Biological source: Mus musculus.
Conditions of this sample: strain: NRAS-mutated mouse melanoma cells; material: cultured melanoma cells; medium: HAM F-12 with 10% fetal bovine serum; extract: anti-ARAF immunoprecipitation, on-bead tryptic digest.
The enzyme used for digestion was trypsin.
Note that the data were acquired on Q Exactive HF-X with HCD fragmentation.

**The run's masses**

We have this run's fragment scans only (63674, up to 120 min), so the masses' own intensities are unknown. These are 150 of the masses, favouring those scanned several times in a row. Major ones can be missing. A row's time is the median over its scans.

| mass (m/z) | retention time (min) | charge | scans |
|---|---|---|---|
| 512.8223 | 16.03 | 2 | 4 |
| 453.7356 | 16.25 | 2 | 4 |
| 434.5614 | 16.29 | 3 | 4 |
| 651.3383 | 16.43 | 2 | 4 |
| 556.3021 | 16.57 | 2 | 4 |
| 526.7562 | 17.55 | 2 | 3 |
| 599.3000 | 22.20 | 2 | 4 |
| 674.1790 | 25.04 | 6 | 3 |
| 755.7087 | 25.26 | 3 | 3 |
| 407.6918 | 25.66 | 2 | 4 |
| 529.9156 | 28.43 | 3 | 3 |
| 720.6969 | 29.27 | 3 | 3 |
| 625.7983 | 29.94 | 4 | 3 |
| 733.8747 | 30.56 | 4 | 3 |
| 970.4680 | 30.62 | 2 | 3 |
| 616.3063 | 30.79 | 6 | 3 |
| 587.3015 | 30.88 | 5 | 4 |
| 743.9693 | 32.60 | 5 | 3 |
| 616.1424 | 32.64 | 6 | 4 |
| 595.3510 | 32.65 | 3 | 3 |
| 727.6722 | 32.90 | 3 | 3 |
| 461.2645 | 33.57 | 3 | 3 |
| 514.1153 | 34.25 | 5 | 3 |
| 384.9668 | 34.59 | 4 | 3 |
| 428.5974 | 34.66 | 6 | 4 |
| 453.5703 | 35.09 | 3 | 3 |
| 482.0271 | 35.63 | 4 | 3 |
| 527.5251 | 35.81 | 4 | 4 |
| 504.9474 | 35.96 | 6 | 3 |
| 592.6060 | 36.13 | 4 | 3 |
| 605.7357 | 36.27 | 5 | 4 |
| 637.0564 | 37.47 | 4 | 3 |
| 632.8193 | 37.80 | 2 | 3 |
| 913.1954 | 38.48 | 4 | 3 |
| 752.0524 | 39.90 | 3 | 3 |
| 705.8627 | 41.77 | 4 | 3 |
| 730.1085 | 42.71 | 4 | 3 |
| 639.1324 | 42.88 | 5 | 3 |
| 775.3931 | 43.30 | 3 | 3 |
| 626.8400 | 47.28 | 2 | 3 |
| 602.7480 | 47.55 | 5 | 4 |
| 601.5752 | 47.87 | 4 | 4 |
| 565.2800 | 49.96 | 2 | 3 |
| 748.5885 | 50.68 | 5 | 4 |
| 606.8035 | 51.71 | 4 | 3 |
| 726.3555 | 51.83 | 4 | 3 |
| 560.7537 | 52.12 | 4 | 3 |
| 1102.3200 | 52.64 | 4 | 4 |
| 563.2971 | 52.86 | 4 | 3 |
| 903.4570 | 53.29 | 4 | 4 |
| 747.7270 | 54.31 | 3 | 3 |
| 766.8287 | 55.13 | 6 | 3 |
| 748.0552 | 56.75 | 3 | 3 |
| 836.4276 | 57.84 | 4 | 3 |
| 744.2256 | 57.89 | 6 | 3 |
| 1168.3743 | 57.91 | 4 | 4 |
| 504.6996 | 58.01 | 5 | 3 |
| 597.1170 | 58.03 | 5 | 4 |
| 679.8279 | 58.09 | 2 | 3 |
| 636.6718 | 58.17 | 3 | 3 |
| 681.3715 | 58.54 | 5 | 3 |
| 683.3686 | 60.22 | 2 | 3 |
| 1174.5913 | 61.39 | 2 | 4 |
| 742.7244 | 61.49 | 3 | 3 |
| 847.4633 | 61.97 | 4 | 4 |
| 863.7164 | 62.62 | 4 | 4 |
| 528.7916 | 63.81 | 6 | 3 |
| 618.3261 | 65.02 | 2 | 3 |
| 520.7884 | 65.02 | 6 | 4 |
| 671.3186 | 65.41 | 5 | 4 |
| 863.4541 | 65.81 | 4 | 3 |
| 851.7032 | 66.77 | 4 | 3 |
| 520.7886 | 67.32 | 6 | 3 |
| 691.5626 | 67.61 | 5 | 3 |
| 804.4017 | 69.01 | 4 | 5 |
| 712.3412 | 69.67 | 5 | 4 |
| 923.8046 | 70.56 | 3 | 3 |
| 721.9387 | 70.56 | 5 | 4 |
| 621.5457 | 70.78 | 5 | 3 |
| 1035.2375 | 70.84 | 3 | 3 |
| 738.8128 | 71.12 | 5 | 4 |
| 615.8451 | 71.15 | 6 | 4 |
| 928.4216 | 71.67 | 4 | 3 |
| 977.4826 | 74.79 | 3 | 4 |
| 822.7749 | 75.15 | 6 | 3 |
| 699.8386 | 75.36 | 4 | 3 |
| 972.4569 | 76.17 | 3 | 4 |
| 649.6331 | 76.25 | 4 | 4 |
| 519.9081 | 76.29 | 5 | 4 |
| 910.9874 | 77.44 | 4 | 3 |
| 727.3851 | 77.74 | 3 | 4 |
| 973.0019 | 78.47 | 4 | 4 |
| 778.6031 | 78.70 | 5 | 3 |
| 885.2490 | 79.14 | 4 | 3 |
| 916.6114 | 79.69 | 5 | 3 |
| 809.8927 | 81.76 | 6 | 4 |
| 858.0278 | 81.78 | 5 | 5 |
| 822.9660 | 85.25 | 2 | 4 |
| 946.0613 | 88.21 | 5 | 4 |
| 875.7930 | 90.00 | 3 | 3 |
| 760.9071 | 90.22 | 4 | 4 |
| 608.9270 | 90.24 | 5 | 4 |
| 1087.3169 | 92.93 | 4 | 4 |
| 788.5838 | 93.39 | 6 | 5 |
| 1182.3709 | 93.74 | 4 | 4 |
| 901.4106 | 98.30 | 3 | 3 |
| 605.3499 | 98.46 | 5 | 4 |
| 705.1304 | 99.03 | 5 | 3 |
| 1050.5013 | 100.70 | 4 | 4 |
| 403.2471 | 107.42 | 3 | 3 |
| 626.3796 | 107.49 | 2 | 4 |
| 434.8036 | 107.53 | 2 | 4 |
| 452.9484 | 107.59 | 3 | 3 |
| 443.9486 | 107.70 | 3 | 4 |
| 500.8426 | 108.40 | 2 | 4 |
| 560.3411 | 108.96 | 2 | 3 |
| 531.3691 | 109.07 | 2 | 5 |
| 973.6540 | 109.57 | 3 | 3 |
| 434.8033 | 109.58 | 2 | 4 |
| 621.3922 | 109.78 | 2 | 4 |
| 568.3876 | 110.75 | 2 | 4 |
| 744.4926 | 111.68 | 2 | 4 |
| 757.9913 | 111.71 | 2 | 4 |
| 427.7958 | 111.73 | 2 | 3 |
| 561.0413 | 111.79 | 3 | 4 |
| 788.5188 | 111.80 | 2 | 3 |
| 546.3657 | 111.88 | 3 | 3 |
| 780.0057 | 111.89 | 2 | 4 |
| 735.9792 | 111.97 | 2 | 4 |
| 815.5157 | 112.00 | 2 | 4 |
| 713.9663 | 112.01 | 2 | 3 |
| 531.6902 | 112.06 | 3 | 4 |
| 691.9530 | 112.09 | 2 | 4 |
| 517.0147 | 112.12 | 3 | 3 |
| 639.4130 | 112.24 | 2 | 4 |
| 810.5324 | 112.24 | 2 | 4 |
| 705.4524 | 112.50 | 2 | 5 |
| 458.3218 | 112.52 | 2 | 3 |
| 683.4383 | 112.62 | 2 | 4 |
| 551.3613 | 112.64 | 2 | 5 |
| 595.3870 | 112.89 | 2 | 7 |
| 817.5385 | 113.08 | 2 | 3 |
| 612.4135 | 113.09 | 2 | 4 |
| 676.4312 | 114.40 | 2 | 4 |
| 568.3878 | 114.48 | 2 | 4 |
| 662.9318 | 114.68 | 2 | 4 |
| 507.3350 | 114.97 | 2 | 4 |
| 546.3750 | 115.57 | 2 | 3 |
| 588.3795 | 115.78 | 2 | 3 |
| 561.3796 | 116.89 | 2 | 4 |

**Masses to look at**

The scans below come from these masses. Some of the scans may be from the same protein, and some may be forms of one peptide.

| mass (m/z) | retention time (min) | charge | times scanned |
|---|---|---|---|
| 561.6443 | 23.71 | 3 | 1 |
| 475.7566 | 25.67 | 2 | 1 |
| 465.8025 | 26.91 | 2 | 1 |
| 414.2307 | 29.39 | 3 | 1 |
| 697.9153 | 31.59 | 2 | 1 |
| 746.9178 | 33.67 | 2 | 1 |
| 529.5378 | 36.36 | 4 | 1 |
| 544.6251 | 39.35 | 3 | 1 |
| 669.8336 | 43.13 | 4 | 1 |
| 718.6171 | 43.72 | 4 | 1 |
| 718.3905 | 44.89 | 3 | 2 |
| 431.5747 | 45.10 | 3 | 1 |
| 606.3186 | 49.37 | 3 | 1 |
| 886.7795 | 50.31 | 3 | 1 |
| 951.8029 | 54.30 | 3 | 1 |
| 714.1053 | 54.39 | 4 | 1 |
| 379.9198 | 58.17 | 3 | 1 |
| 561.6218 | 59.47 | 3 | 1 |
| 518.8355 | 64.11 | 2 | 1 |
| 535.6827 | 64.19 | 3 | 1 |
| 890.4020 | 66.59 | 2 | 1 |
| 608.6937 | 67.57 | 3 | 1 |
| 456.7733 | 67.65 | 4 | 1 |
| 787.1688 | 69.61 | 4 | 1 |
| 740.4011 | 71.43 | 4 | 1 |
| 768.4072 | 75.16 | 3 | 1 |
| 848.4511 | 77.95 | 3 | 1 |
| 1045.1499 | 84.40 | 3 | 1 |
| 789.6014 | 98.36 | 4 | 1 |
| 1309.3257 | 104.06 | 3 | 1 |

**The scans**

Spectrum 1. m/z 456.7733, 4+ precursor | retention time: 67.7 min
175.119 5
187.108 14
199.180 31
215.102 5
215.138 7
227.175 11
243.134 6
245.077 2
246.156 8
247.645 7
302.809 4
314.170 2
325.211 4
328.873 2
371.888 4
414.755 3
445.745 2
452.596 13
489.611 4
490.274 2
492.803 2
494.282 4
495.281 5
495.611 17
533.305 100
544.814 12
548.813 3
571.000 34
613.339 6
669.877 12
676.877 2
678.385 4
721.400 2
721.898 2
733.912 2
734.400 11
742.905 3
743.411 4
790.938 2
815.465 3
Peptide: LLLELEERALLREAR (prob. 99%)
Source protein: Zinc finger protein 219 (Znf219, Q6IQX8)
Ions assigned:
175.119  y1
199.180  a2
215.138  internal LE-CO
227.175  b2
243.134  internal LE
246.156  y2
328.873  y8+++
371.888  y9+++
414.755  y7++
452.596  y11+++
490.274  b8-NH3++
492.803  y8++
495.611  y12+++
533.305  y13+++
548.813  y9-NH3++
571.000  y14+++
613.339  y10-NH3++
669.877  y11-NH3++
678.385  y11++
733.912  y12-H2O++
734.400  y12-NH3++
742.905  y12++
743.411  y12++ iso1
790.938  y13-NH3++

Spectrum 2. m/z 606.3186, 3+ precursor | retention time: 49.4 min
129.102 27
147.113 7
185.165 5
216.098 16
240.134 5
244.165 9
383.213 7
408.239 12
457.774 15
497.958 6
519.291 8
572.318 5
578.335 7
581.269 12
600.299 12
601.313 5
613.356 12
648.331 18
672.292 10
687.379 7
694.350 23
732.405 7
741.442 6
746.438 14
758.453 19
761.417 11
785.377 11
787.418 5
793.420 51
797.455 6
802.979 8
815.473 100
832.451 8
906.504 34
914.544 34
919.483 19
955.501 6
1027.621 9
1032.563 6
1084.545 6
Peptide: NEKDNALLSAIEESRK (prob. 99%)
Source protein: Nuclear pore complex protein Nup93 (Nup93, Q8BJ71)
Ions assigned:
129.102  y1-H2O
147.113  y1
216.098  a2
519.291  y4
648.331  y5
672.292  b6
761.417  y6
785.377  b7
787.418  y14++
832.451  y7
919.483  y8
1032.563  y9

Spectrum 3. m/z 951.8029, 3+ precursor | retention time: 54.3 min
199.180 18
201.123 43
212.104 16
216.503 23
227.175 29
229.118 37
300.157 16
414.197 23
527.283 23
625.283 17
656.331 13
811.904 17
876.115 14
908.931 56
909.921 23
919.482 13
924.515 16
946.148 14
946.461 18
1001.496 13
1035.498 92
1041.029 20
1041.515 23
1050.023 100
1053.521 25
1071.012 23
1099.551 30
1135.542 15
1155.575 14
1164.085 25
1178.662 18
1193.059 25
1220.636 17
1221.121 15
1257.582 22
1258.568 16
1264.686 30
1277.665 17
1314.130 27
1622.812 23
Peptide: ILLEDEAPGVPGETEPEPGYRGDREK (prob. 90%)
Source protein: Chromodomain helicase DNA binding protein 3 (Chd3, B1AR17)
Ions assigned:
199.180  a2
227.175  b2
908.931  y16++
1035.498  y19++
1071.012  y20++
1135.542  y21++
1193.059  y22++
1257.582  y23++
1314.130  y24++

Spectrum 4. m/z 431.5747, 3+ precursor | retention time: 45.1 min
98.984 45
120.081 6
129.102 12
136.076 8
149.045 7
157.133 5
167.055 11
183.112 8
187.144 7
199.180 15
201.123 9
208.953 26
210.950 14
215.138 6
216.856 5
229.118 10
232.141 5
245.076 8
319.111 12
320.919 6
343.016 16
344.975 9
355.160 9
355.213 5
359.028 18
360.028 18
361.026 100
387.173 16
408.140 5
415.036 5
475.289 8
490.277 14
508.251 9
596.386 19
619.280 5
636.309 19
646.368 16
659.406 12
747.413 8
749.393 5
Peptide: LDEYIAIAKEK (prob. 90%)
Source protein: REST corepressor 1 (Rcor1, Q8CFE3) (or a close relative)
Ions assigned:
129.102  y1-H2O
136.076  immonium Y
201.123  a2
229.118  b2
475.289  y4
659.406  y6

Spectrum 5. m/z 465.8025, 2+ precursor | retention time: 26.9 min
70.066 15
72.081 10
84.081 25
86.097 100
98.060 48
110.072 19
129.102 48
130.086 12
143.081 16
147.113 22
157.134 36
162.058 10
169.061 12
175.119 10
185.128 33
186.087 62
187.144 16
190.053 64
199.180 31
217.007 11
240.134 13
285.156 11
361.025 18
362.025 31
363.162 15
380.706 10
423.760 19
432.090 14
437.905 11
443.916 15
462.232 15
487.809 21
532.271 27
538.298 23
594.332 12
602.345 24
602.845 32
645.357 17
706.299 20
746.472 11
Peptide: LAASTLKVK (prob. 90%)
Source protein: Cysteine-rich protein 2-binding protein (Kat14, Q8CID0)
Ions assigned:
72.081  immonium V
84.081  immonium K-NH3
86.097  immonium L/I
129.102  y1-H2O
130.086  y1-NH3
147.113  y1
157.134  a2
185.128  b2
746.472  y7

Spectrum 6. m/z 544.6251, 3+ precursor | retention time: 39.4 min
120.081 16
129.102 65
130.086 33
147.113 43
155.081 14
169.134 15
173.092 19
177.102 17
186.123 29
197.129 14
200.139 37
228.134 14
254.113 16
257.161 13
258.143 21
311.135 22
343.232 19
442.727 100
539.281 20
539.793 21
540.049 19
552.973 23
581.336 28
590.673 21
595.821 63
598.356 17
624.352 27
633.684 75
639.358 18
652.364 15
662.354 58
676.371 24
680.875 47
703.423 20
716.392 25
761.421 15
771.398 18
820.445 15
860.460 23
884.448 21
Peptide: EAAGLLDRSTSSTPVK (prob. 90%)
Source protein: Cysteine-rich protein 2-binding protein (Kat14, Q8CID0)
Ions assigned:
129.102  y1-H2O
130.086  y1-NH3
147.113  y1
173.092  a2
254.113  b3-H2O
311.135  b4-H2O
343.232  y3
539.281  y10++
595.821  y11++
652.364  y12++
680.875  y13++
716.392  y14++

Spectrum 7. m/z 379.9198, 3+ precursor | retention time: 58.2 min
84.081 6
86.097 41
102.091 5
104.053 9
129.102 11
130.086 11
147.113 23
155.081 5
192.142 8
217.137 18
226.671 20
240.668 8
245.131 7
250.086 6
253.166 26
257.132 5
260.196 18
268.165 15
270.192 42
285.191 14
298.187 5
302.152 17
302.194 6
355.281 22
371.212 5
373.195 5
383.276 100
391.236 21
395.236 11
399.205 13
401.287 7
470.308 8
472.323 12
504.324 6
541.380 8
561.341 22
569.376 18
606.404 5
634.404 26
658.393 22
Peptide: IRVTVPALLR (prob. 99%)
Source protein: N-acyl-aromatic-L-amino acid amidohydrolase (carboxylate-forming) (Acy3, Q91XE4)
Ions assigned:
86.097  immonium L/I
253.166  b2-NH3
268.165  internal VPA
270.192  b2
285.191  b5++
401.287  y3
470.308  b4
472.323  y4
504.324  y9-NH3++
541.380  a5
569.376  b5
Further peaks fit a co-eluting peptide: IRLPPGIMIK (3+), giving y1 147.113, y2 260.196, b3 383.276, y3 391.236, y5 561.341, b6 634.404, y6 658.393

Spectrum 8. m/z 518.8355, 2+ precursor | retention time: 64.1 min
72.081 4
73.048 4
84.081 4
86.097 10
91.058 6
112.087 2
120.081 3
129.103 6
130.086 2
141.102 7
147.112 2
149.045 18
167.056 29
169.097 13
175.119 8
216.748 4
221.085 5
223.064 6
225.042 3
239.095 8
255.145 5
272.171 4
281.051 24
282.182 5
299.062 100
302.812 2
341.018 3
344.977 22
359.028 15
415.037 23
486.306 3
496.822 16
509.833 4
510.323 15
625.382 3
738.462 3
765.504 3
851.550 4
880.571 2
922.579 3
Peptide: PALLRLTPR (prob. 99%)
Source protein: N-acyl-aromatic-L-amino acid amidohydrolase (carboxylate-forming) (Acy3, Q91XE4)
Ions assigned:
86.097  immonium L/I
112.087  immonium R-NH3
141.102  a2
169.097  b2
175.119  y1
255.145  y2-NH3
272.171  y2
282.182  b3
486.306  y4
509.833  precursor-H2O++
510.323  precursor-NH3++
625.382  y5-NH3
738.462  y6-NH3
765.504  b7
851.550  y7-NH3
922.579  y8-NH3

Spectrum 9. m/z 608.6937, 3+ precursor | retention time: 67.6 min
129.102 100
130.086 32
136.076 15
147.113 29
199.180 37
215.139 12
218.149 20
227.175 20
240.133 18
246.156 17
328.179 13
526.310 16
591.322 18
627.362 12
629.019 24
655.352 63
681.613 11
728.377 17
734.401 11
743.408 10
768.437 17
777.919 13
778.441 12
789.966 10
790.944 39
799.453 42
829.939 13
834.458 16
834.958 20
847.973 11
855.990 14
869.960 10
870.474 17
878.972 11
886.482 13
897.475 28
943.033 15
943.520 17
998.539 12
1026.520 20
Peptide: LLLELEERALLREAR (prob. 60%)
Source protein: Zinc finger protein 219 (Znf219, Q6IQX8), if the peptide is right
Ions assigned:
199.180  a2
227.175  b2
246.156  y2
627.362  y5-NH3
734.401  y12-NH3++
789.966  b13++
790.944  y13-NH3++
799.453  y13++
855.990  y14++

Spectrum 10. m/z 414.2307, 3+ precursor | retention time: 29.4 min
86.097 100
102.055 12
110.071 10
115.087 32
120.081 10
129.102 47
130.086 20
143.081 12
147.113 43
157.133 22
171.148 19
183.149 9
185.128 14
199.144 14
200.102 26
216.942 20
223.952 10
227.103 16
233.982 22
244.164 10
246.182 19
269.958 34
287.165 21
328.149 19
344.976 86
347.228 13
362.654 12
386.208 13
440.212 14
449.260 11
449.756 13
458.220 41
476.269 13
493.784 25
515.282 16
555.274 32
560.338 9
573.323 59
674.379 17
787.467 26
Peptide: KEAEPLPETVK (prob. 99%)
Source protein: Mediator of RNA polymerase II transcription subunit 6 (Med6, Q921D4)
Ions assigned:
86.097  immonium L/I
102.055  immonium E
129.102  y1-H2O
130.086  y1-NH3
147.113  y1
246.182  y2
287.165  y5++
328.149  internal PET
347.228  y3
440.212  b4-H2O
458.220  b4
476.269  y4
555.274  b5
573.323  y5

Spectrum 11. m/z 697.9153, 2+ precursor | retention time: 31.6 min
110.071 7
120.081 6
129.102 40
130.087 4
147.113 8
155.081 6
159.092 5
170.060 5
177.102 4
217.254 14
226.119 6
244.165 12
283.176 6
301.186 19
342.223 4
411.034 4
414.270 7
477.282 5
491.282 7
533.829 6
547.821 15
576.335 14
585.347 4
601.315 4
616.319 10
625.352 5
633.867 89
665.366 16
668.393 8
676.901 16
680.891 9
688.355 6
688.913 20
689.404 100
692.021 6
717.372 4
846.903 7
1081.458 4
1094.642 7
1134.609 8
Peptide: RARELNQLLGPK (prob. 90%)
Source protein: N-acyl-aromatic-L-amino acid amidohydrolase (carboxylate-forming) (Acy3, Q91XE4)
Ions assigned:
129.102  y1-H2O
130.087  y1-NH3
147.113  y1
155.081  internal GP
244.165  y2
283.176  y3-H2O
301.186  y3
414.270  y4
491.282  b8++
547.821  b9++
576.335  b10++
688.913  precursor-H2O++
689.404  precursor-NH3++
1094.642  b9

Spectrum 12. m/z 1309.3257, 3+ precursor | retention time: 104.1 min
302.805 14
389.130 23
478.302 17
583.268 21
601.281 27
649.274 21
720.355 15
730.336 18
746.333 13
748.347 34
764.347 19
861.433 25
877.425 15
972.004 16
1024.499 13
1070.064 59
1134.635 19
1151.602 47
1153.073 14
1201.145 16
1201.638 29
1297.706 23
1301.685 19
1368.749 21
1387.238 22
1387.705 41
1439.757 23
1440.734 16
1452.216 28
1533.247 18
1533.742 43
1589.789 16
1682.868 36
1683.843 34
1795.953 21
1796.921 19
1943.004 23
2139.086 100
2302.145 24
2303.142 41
Peptide: LFSGEDVLYEGDSIVYPVFINEAAYYEKHVAFLK (prob. 90%)
Source protein: N-acyl-aromatic-L-amino acid amidohydrolase (carboxylate-forming) (Acy3, Q91XE4)
Ions assigned:
389.130  internal SGED
478.302  y4
649.274  b6
720.355  a7
730.336  b7-H2O
748.347  b7
861.433  b8
972.004  y16++
1024.499  b9
1070.064  y18++
1134.635  y9
1151.602  y19++
1201.145  y20++
1201.638  y20++ iso1
1297.706  y10
1368.749  y11
1387.238  y24++
1439.757  y12
1533.247  y26++
1533.742  y26++ iso1
1589.789  y27++
1682.868  y14
1795.953  y15
1943.004  y16
2139.086  y18
2302.145  y19
2303.142  y19 iso1

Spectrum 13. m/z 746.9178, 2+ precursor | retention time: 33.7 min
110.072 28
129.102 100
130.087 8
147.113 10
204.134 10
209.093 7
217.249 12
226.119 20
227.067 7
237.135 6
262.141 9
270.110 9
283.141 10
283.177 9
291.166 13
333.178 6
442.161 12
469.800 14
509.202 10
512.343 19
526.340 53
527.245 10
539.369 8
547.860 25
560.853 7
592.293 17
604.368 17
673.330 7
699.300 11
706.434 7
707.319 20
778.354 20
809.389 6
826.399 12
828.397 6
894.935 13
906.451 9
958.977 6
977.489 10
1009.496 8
Peptide: IGRLVTRAAIC[+47.9847]SGK (prob. 40%)
Source protein: Glyceraldehyde-3-phosphate dehydrogenase (Gapdh, P16858), if the peptide is right
Ions assigned:
129.102  y1-H2O
130.087  y1-NH3
147.113  y1
204.134  y2
291.166  y3
442.161  y4
469.800  b9++
526.340  b10++
539.369  b5

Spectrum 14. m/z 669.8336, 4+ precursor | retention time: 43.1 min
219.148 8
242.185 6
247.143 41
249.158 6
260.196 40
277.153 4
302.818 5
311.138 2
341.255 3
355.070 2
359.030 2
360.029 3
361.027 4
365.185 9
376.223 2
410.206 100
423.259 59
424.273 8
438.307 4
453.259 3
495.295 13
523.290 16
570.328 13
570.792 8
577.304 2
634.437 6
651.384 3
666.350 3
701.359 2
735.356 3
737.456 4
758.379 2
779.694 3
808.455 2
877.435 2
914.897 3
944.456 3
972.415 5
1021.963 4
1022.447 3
Peptide: KLVPPVVDDDEEEERQIGNTEHK (prob. 90%)
Source protein: Sister chromatid cohesion protein PDS5 homolog B (Pds5b, Q4VA53)
Ions assigned:
242.185  b2
341.255  b3
438.307  b4
634.437  b6
735.356  y12++
914.897  y15++
972.415  y16++
1021.963  y17++

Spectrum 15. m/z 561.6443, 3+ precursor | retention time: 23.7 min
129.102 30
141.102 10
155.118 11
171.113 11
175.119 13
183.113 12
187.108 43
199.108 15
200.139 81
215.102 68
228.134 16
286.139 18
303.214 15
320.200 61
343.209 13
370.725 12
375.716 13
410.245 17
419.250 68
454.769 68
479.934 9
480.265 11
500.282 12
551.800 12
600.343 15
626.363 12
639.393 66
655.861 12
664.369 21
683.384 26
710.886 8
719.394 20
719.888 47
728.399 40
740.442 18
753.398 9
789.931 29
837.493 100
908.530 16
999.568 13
Peptide: NIQQTVSTKGPPEKR (prob. 99%)
Source protein: Mediator of RNA polymerase II transcription subunit 6 (Med6, Q921D4)
Ions assigned:
175.119  y1
200.139  a2
228.134  b2
303.214  y2
500.282  y9++
600.343  y11++
626.363  y5
655.861  y12-NH3++
664.369  y12++
683.384  y6
719.394  y13-H2O++
719.888  y13-NH3++
728.399  y13++

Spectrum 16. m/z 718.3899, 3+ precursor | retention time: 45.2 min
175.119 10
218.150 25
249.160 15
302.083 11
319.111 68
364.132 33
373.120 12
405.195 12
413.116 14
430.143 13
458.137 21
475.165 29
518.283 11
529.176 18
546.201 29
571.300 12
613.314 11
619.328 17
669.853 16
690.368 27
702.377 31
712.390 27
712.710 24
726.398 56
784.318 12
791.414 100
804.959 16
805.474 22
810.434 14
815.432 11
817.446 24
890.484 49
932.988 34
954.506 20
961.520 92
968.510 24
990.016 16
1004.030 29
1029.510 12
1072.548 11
Peptide: LWRDGRGAAQNIIPASTGAAK (prob. 90%)
Source protein: Glyceraldehyde-3-phosphate dehydrogenase (Gapdh, P16858)
Ions assigned:
218.150  y2
571.300  b4
613.314  b11++
669.853  b12++
702.377  y8
712.390  precursor-H2O+++
712.710  precursor-NH3+++
726.398  b13++
810.434  b15++
932.988  b18++
968.510  b19++
1004.030  b20++

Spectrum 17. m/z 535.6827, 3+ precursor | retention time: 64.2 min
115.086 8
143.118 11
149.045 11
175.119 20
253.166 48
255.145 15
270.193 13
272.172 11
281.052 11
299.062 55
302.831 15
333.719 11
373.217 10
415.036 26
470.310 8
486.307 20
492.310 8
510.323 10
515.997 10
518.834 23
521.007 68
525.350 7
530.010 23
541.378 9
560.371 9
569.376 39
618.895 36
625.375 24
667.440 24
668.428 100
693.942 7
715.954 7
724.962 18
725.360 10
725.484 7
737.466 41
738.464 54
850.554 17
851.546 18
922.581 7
Against scan 7, this peptide measures about 467.29 Da heavier. The peaks in common include that scan's b2, b4 and b5.
Peptide: IRVTVPALLRLTPR (prob. 99%)
Source protein: N-acyl-aromatic-L-amino acid amidohydrolase (carboxylate-forming) (Acy3, Q91XE4)
Ions assigned:
175.119  y1
253.166  b2-NH3
255.145  y2-NH3
270.193  b2
272.172  y2
333.719  b6++
373.217  y3
470.310  b4
486.307  y4
510.323  y9-NH3++
518.834  y9++
530.010  precursor-NH3+++
560.371  b10++
569.376  b5
618.895  y11++
625.375  y5-NH3
667.440  b12++
668.428  y12++
737.466  b7
738.464  y6-NH3
850.554  b8
851.546  y7-NH3
922.581  y8-NH3

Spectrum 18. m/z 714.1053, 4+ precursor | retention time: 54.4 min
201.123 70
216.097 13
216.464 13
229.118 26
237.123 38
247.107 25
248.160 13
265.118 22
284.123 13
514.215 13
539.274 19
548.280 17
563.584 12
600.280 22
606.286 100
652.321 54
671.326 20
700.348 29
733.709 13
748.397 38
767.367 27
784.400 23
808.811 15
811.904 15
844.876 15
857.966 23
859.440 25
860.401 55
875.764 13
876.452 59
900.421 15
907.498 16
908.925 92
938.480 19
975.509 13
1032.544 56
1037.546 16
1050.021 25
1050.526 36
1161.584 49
Peptide: ILLEDEAPGVPGETEPEPGYRGDREK (prob. 90%)
Source protein: Chromodomain helicase DNA binding protein 3 (Chd3, B1AR17)
Ions assigned:
284.123  internal PGE
514.215  internal PGETE
539.274  y9++
606.286  y16+++
652.321  y11++
767.367  y13++
784.400  b7
860.401  y15++
908.925  y16++
938.480  b9
1037.546  b10

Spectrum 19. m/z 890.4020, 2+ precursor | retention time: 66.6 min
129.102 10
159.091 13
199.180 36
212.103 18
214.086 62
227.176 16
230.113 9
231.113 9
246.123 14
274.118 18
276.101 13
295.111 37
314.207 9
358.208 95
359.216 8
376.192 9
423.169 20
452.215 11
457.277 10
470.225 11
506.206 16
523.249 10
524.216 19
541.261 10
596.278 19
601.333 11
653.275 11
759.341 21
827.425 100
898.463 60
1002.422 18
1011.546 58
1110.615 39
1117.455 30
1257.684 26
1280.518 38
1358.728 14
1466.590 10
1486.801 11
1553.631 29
Peptide: LISWYDNEYGYSNR (prob. 99%)
Source protein: Glyceraldehyde-3-phosphate dehydrogenase (Gapdh, P16858)
Ions assigned:
159.091  immonium W
199.180  a2
227.176  b2
314.207  b3
376.192  y3
596.278  y5
759.341  y6
1002.422  y8
1117.455  y9
1280.518  y10
1466.590  y11
1553.631  y12
Further peaks fit a co-eluting peptide: FM[+15.9949]QTFVLAPEGSVPNK (2+), giving b2 295.111, y3 358.208, b3 423.169, y4 457.277, b4 524.216, y6 601.333, y8 827.425, y9 898.463, y10 1011.546, y11 1110.615, y12 1257.684, y13 1358.728

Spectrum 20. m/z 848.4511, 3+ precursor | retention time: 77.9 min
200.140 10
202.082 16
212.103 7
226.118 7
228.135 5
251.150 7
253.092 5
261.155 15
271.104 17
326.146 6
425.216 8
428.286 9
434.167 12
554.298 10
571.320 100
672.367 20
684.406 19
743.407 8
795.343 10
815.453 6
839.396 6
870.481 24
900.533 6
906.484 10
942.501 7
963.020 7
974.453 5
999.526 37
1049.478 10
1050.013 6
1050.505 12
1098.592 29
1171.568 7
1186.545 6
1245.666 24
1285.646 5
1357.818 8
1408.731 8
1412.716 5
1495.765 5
Peptide: SGTSTLRLLTTILHSDGDLTEQGK (prob. 60%)
Source protein: Sister chromatid cohesion protein PDS5 homolog B (Pds5b, Q4VA53), if the peptide is right
Ions assigned:
1049.478  y10
1186.545  y11
1357.818  b13
1412.716  y13
1495.765  y14-H2O
Further peaks fit a co-eluting peptide: NSSYFVEWIPNNVK (2+), giving b2 202.082, y5 571.320, y6 684.406, y7 870.481, y8 999.526, y9 1098.592, y10 1245.666, y11 1408.731

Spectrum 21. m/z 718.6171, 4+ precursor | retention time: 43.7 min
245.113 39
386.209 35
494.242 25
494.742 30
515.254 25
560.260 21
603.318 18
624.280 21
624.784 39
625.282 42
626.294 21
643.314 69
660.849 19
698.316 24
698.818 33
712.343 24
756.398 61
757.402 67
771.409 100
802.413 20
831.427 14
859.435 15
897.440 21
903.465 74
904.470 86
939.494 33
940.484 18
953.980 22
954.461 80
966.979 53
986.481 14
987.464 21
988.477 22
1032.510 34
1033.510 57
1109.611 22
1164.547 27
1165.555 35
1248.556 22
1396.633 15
Peptide: GRSLGSLTSLHPNPGEGSGQPAPAAGTQAR (prob. 60%)
Source protein: Zinc finger protein 219 (Znf219, Q6IQX8), if the peptide is right
Ions assigned:
386.209  y8++
515.254  y5-NH3
603.318  y6
660.849  b13++
771.409  y8
802.413  b16++
939.494  y10
966.979  b20++
1109.611  b11

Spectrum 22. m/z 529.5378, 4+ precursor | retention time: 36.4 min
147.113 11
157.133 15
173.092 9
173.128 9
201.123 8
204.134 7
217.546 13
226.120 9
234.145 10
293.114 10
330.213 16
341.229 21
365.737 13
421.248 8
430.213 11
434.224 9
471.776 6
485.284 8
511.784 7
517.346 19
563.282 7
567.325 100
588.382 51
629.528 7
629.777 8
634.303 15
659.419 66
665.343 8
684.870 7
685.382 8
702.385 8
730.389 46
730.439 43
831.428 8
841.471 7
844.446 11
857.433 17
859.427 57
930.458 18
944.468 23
Peptide: ALDKPSRLTEKELAEAESK (prob. 90%)
Source protein: Periphilin-1 (Pphln1, Q8K2H1)
Ions assigned:
147.113  y1
157.133  a2
173.092  y3-H2O++
234.145  y2
434.224  y4
634.303  y6
665.343  y12-H2O++
844.446  y15++
Further peaks fit a co-eluting peptide: RLAPEYEAAATRLK (3+), giving b3 341.229, y4 517.346, b5 567.325, y5 588.382, y6 659.419, b6 730.389, b7 859.427

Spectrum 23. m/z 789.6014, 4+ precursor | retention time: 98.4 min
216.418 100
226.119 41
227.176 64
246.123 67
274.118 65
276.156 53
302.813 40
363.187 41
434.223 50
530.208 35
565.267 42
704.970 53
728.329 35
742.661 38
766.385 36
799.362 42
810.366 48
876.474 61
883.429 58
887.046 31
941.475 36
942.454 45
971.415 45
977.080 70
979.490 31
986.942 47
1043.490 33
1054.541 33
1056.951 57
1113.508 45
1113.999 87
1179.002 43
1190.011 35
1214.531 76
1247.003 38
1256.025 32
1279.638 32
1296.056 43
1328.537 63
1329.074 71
Peptide: LISWYDNEYGYSNRVVDLMAYMASKE with a calcium ion in place of two protons (+37.947 Da); the site is not settled (prob. 40%)
Source protein: Glyceraldehyde-3-phosphate dehydrogenase (Gapdh, P16858), if the peptide is right
Ions assigned:
227.176  b2
246.123  internal SW-CO
274.118  internal SW
276.156  y2
363.187  y3
434.223  y4
565.267  y5
728.329  y6
799.362  y7
977.080  y24+++
1043.490  y9
1056.951  b17++
1113.508  b18++
1179.002  b19++
1214.531  b20++
1247.003  y21++
1296.056  b21++
1328.537  y22++

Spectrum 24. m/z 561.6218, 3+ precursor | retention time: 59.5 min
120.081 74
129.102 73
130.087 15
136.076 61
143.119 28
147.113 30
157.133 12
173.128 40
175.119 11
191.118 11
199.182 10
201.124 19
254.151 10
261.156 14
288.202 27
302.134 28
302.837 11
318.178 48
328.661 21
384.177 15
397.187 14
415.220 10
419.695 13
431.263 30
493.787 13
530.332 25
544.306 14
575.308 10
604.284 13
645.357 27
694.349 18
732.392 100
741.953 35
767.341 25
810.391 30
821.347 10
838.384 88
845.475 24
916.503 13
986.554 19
Peptide: YGRDFQAISDVIGNK (prob. 99%)
Source protein: REST corepressor 1 (Rcor1, Q8CFE3)
Ions assigned:
120.081  immonium F
129.102  y1-H2O
130.087  y1-NH3
136.076  immonium Y
147.113  y1
173.128  internal IS-CO
201.124  internal IS
261.156  y2
302.134  internal SDV
318.178  y3
384.177  b6++
415.220  internal ISDV
419.695  b7++
431.263  y4
530.332  y5
645.357  y6
732.392  y7
767.341  b6
810.391  a7
838.384  b7
845.475  y8
916.503  y9

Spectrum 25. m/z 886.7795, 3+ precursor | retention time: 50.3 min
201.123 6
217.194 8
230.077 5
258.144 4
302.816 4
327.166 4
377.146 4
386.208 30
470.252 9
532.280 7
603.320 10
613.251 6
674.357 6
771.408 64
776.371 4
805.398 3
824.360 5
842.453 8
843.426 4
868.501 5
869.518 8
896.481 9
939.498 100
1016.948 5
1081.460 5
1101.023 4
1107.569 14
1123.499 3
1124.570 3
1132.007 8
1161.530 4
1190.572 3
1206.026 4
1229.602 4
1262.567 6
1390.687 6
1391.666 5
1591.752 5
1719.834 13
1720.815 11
Peptide: SLGSLTSLHPNPGEGSGQPAPAAGTQAR (prob. 99%)
Source protein: Zinc finger protein 219 (Znf219, Q6IQX8)
Ions assigned:
201.123  b2
258.144  b3
327.166  b4-H2O
386.208  y8++
470.252  y10++
532.280  y5
603.320  y6
674.357  y7
771.408  y8
776.371  y17++
842.453  y9
896.481  b9
939.498  y10
1101.023  y23++
1107.569  b11
1124.570  y12
1229.602  y26++
1390.687  b14
1591.752  b17
1719.834  b18

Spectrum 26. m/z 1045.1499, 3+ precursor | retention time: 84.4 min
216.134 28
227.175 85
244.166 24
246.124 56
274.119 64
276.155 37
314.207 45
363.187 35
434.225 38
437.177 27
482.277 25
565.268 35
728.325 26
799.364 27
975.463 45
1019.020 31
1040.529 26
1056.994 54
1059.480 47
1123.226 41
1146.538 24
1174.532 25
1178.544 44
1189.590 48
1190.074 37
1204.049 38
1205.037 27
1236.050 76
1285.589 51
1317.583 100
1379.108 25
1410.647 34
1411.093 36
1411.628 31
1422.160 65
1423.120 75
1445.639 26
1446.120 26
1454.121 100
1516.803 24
Peptide: LISWYDNEYGYSNRVVDLM[+15.9949]AYMASKE (prob. 99%)
Source protein: Glyceraldehyde-3-phosphate dehydrogenase (Gapdh, P16858)
Ions assigned:
216.134  internal SK
227.175  b2
246.124  internal SW-CO
274.119  internal SW
276.155  y2
314.207  b3
363.187  y3
434.225  y4
482.277  b4-H2O
565.268  y5
728.325  y6
799.364  y7
975.463  y17++
1056.994  y18++
1059.480  y9
1146.538  y20-CH4SO++
1174.532  y10
1178.544  y20++
1204.049  y21-CH4SO++
1236.050  y21++
1317.583  y22++
1445.639  y24-NH3++
1454.121  y24++

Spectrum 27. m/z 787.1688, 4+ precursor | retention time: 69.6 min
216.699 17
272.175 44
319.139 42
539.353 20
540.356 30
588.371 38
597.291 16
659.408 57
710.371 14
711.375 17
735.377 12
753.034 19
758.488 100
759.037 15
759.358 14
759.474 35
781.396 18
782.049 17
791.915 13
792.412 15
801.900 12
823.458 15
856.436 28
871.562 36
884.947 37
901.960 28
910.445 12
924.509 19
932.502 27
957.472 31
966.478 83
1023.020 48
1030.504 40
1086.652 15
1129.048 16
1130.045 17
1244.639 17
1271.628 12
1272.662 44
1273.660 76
Peptide: ESRWAKPKELEDLEGYQNTIVAGGLITK (prob. 90%)
Source protein: Pre-mRNA-processing factor 40 homolog A (Prpf40a, Q9R1C7)
Ions assigned:
588.371  y6
659.408  y7
735.377  b12++
759.037  b19+++
791.915  b13++
792.412  b13++ iso1
856.436  b14++
871.562  y9
884.947  b15++
957.472  b16-H2O++
966.478  b16++
1030.504  b17++
1086.652  y11
1129.048  b19-H2O++

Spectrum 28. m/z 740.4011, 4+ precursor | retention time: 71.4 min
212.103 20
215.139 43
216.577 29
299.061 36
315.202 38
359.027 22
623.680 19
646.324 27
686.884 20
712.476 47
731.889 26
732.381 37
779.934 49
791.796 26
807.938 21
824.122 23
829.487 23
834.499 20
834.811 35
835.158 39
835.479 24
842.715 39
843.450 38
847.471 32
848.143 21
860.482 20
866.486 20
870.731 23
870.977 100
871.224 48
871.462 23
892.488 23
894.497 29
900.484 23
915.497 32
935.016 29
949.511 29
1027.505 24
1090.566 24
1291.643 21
Peptide: LTGM[+15.9949]AFRVPTPNVSVVDLTCRLEKPAK (prob. 90%)
Source protein: Glyceraldehyde-3-phosphate dehydrogenase (Gapdh, P16858)
Ions assigned:
215.139  b2
315.202  y3
623.680  y17+++
686.884  y12++
779.934  y14++
843.450  b16++
847.471  y23+++
915.497  y25+++
935.016  y17++
1090.566  b10

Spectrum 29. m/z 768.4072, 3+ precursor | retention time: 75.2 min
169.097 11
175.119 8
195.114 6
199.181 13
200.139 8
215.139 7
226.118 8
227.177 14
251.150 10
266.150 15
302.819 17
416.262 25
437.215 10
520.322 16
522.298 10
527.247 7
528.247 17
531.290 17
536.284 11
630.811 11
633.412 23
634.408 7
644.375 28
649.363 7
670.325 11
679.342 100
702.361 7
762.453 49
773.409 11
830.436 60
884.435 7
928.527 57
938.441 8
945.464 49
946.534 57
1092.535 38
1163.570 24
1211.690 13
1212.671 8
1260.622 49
Peptide: ILVGHLEPSPPAFDGELDLQR (prob. 99%)
Source protein: Zinc finger protein 219 (Znf219, Q6IQX8)
Ions assigned:
169.097  internal PA
175.119  y1
195.114  internal PP
199.181  a2
227.177  b2
251.150  internal HL
266.150  y4++
416.262  y3
437.215  internal GHLE
520.322  b5
522.298  b10++
528.247  internal PPAFD
531.290  y4
630.811  y11++
633.412  b6
644.375  y5
679.342  y12++
762.453  b7
773.409  y6
830.436  y7
928.527  b9-H2O
945.464  y8
946.534  b9
1092.535  y9
1163.570  y10
1211.690  b12
1260.622  y11

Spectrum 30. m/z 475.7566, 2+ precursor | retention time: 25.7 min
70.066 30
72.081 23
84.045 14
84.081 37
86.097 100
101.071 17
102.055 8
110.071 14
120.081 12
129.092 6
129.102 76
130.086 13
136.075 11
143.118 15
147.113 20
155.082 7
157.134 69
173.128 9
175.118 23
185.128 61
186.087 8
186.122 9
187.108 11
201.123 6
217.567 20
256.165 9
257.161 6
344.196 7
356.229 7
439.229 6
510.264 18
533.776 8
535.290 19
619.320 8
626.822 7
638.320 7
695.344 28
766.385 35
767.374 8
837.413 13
Peptide: LAAGQATYR (prob. 99%)
Source protein: Cysteine-rich protein 2-binding protein (Kat14, Q8CID0)
Ions assigned:
84.045  immonium Q-NH3
86.097  immonium L/I
101.071  immonium Q
136.075  immonium Y
157.134  a2
175.118  y1
185.128  b2
186.087  internal GQ
256.165  b3
439.229  y3
510.264  y4
638.320  y5
695.344  y6
766.385  y7
837.413  y8

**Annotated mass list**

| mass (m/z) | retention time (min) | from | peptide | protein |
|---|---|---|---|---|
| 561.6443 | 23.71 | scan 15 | NIQQTVSTKGPPEKR | Med6 |
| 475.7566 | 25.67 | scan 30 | LAAGQATYR | Kat14 |
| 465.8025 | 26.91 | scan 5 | LAASTLKVK | Kat14 |
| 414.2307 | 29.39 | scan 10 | KEAEPLPETVK | Med6 |
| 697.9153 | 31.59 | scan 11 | RARELNQLLGPK | Acy3 |
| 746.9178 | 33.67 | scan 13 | IGRLVTRAAIC[+47.9847]SGK (only a guess) | Gapdh, if the peptide is right |
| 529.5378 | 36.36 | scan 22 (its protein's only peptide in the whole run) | ALDKPSRLTEKELAEAESK | Pphln1 (rests on one peptide) |
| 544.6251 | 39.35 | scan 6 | EAAGLLDRSTSSTPVK | Kat14 |
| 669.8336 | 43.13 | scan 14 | KLVPPVVDDDEEEERQIGNTEHK | Pds5b |
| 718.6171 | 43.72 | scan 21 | GRSLGSLTSLHPNPGEGSGQPAPAAGTQAR (uncertain) | Znf219, if the peptide is right |
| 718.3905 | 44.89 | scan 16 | LWRDGRGAAQNIIPASTGAAK | Gapdh |
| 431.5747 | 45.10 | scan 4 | LDEYIAIAKEK | Rcor1 (or a close relative) |
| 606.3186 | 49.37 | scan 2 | NEKDNALLSAIEESRK | Nup93 |
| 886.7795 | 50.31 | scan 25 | SLGSLTSLHPNPGEGSGQPAPAAGTQAR | Znf219 |
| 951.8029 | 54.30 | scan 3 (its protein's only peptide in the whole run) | ILLEDEAPGVPGETEPEPGYRGDREK | Chd3 (rests on one peptide) |
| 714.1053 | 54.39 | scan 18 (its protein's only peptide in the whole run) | ILLEDEAPGVPGETEPEPGYRGDREK | Chd3 (rests on one peptide) |
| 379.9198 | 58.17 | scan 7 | IRVTVPALLR | Acy3 |
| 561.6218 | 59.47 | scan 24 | YGRDFQAISDVIGNK | Rcor1 |
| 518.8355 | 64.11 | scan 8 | PALLRLTPR | Acy3 |
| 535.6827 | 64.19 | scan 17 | IRVTVPALLRLTPR | Acy3 |
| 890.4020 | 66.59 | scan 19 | LISWYDNEYGYSNR | Gapdh |
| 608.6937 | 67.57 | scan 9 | LLLELEERALLREAR (uncertain) | Znf219, if the peptide is right |
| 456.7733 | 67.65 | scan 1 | LLLELEERALLREAR | Znf219 |
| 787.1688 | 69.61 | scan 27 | ESRWAKPKELEDLEGYQNTIVAGGLITK | Prpf40a |
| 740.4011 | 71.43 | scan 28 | LTGM[+15.9949]AFRVPTPNVSVVDLTCRLEKPAK | Gapdh |
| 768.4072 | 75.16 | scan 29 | ILVGHLEPSPPAFDGELDLQR | Znf219 |
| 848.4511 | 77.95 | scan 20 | SGTSTLRLLTTILHSDGDLTEQGK (uncertain) | Pds5b, if the peptide is right |
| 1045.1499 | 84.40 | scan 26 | LISWYDNEYGYSNRVVDLM[+15.9949]AYMASKE | Gapdh |
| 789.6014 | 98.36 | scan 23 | LISWYDNEYGYSNRVVDLMAYMASKE plus a calcium ion in place of two protons (+37.947 Da), site not determined (only a guess) | Gapdh, if the peptide is right |
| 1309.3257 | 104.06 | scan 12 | LFSGEDVLYEGDSIVYPVFINEAAYYEKHVAFLK | Acy3 |

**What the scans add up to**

- Scans 1, 25 and 29: 3 peptides of Zinc finger protein 219 (Znf219, Q6IQX8). These scans cover residues 8-28, 123-137 and 448-475 of its 726 residues. Scans 9 and 21 may belong here too.
- Scans 4 and 24: 2 peptides of REST corepressor 1 (Rcor1, Q8CFE3). These scans cover residues 143-153 and 395-409 of its 480 residues. 1 of the peptides could also come from a close relative.
- Scans 5, 6 and 30: 3 peptides of Cysteine-rich protein 2-binding protein (Kat14, Q8CID0). These scans cover residues 219-227, 276-291 and 533-541 of its 779 residues.
- Scans 7, 8, 11, 12 and 17: 5 peptides of N-acyl-aromatic-L-amino acid amidohydrolase (carboxylate-forming) (Acy3, Q91XE4). These scans cover residues 92-103, 263-296 and 300-313 of its 318 residues.
- Scans 10 and 15: 2 peptides of Mediator of RNA polymerase II transcription subunit 6 (Med6, Q921D4). These scans cover residues 209-219 and 228-242 of its 246 residues.
- Scans 16, 19, 26 and 28: 4 peptides of Glyceraldehyde-3-phosphate dehydrogenase (Gapdh, P16858). These scans cover residues 193-213, 226-252 and 308-333 of its 333 residues. Scans 13 and 23 may belong here too.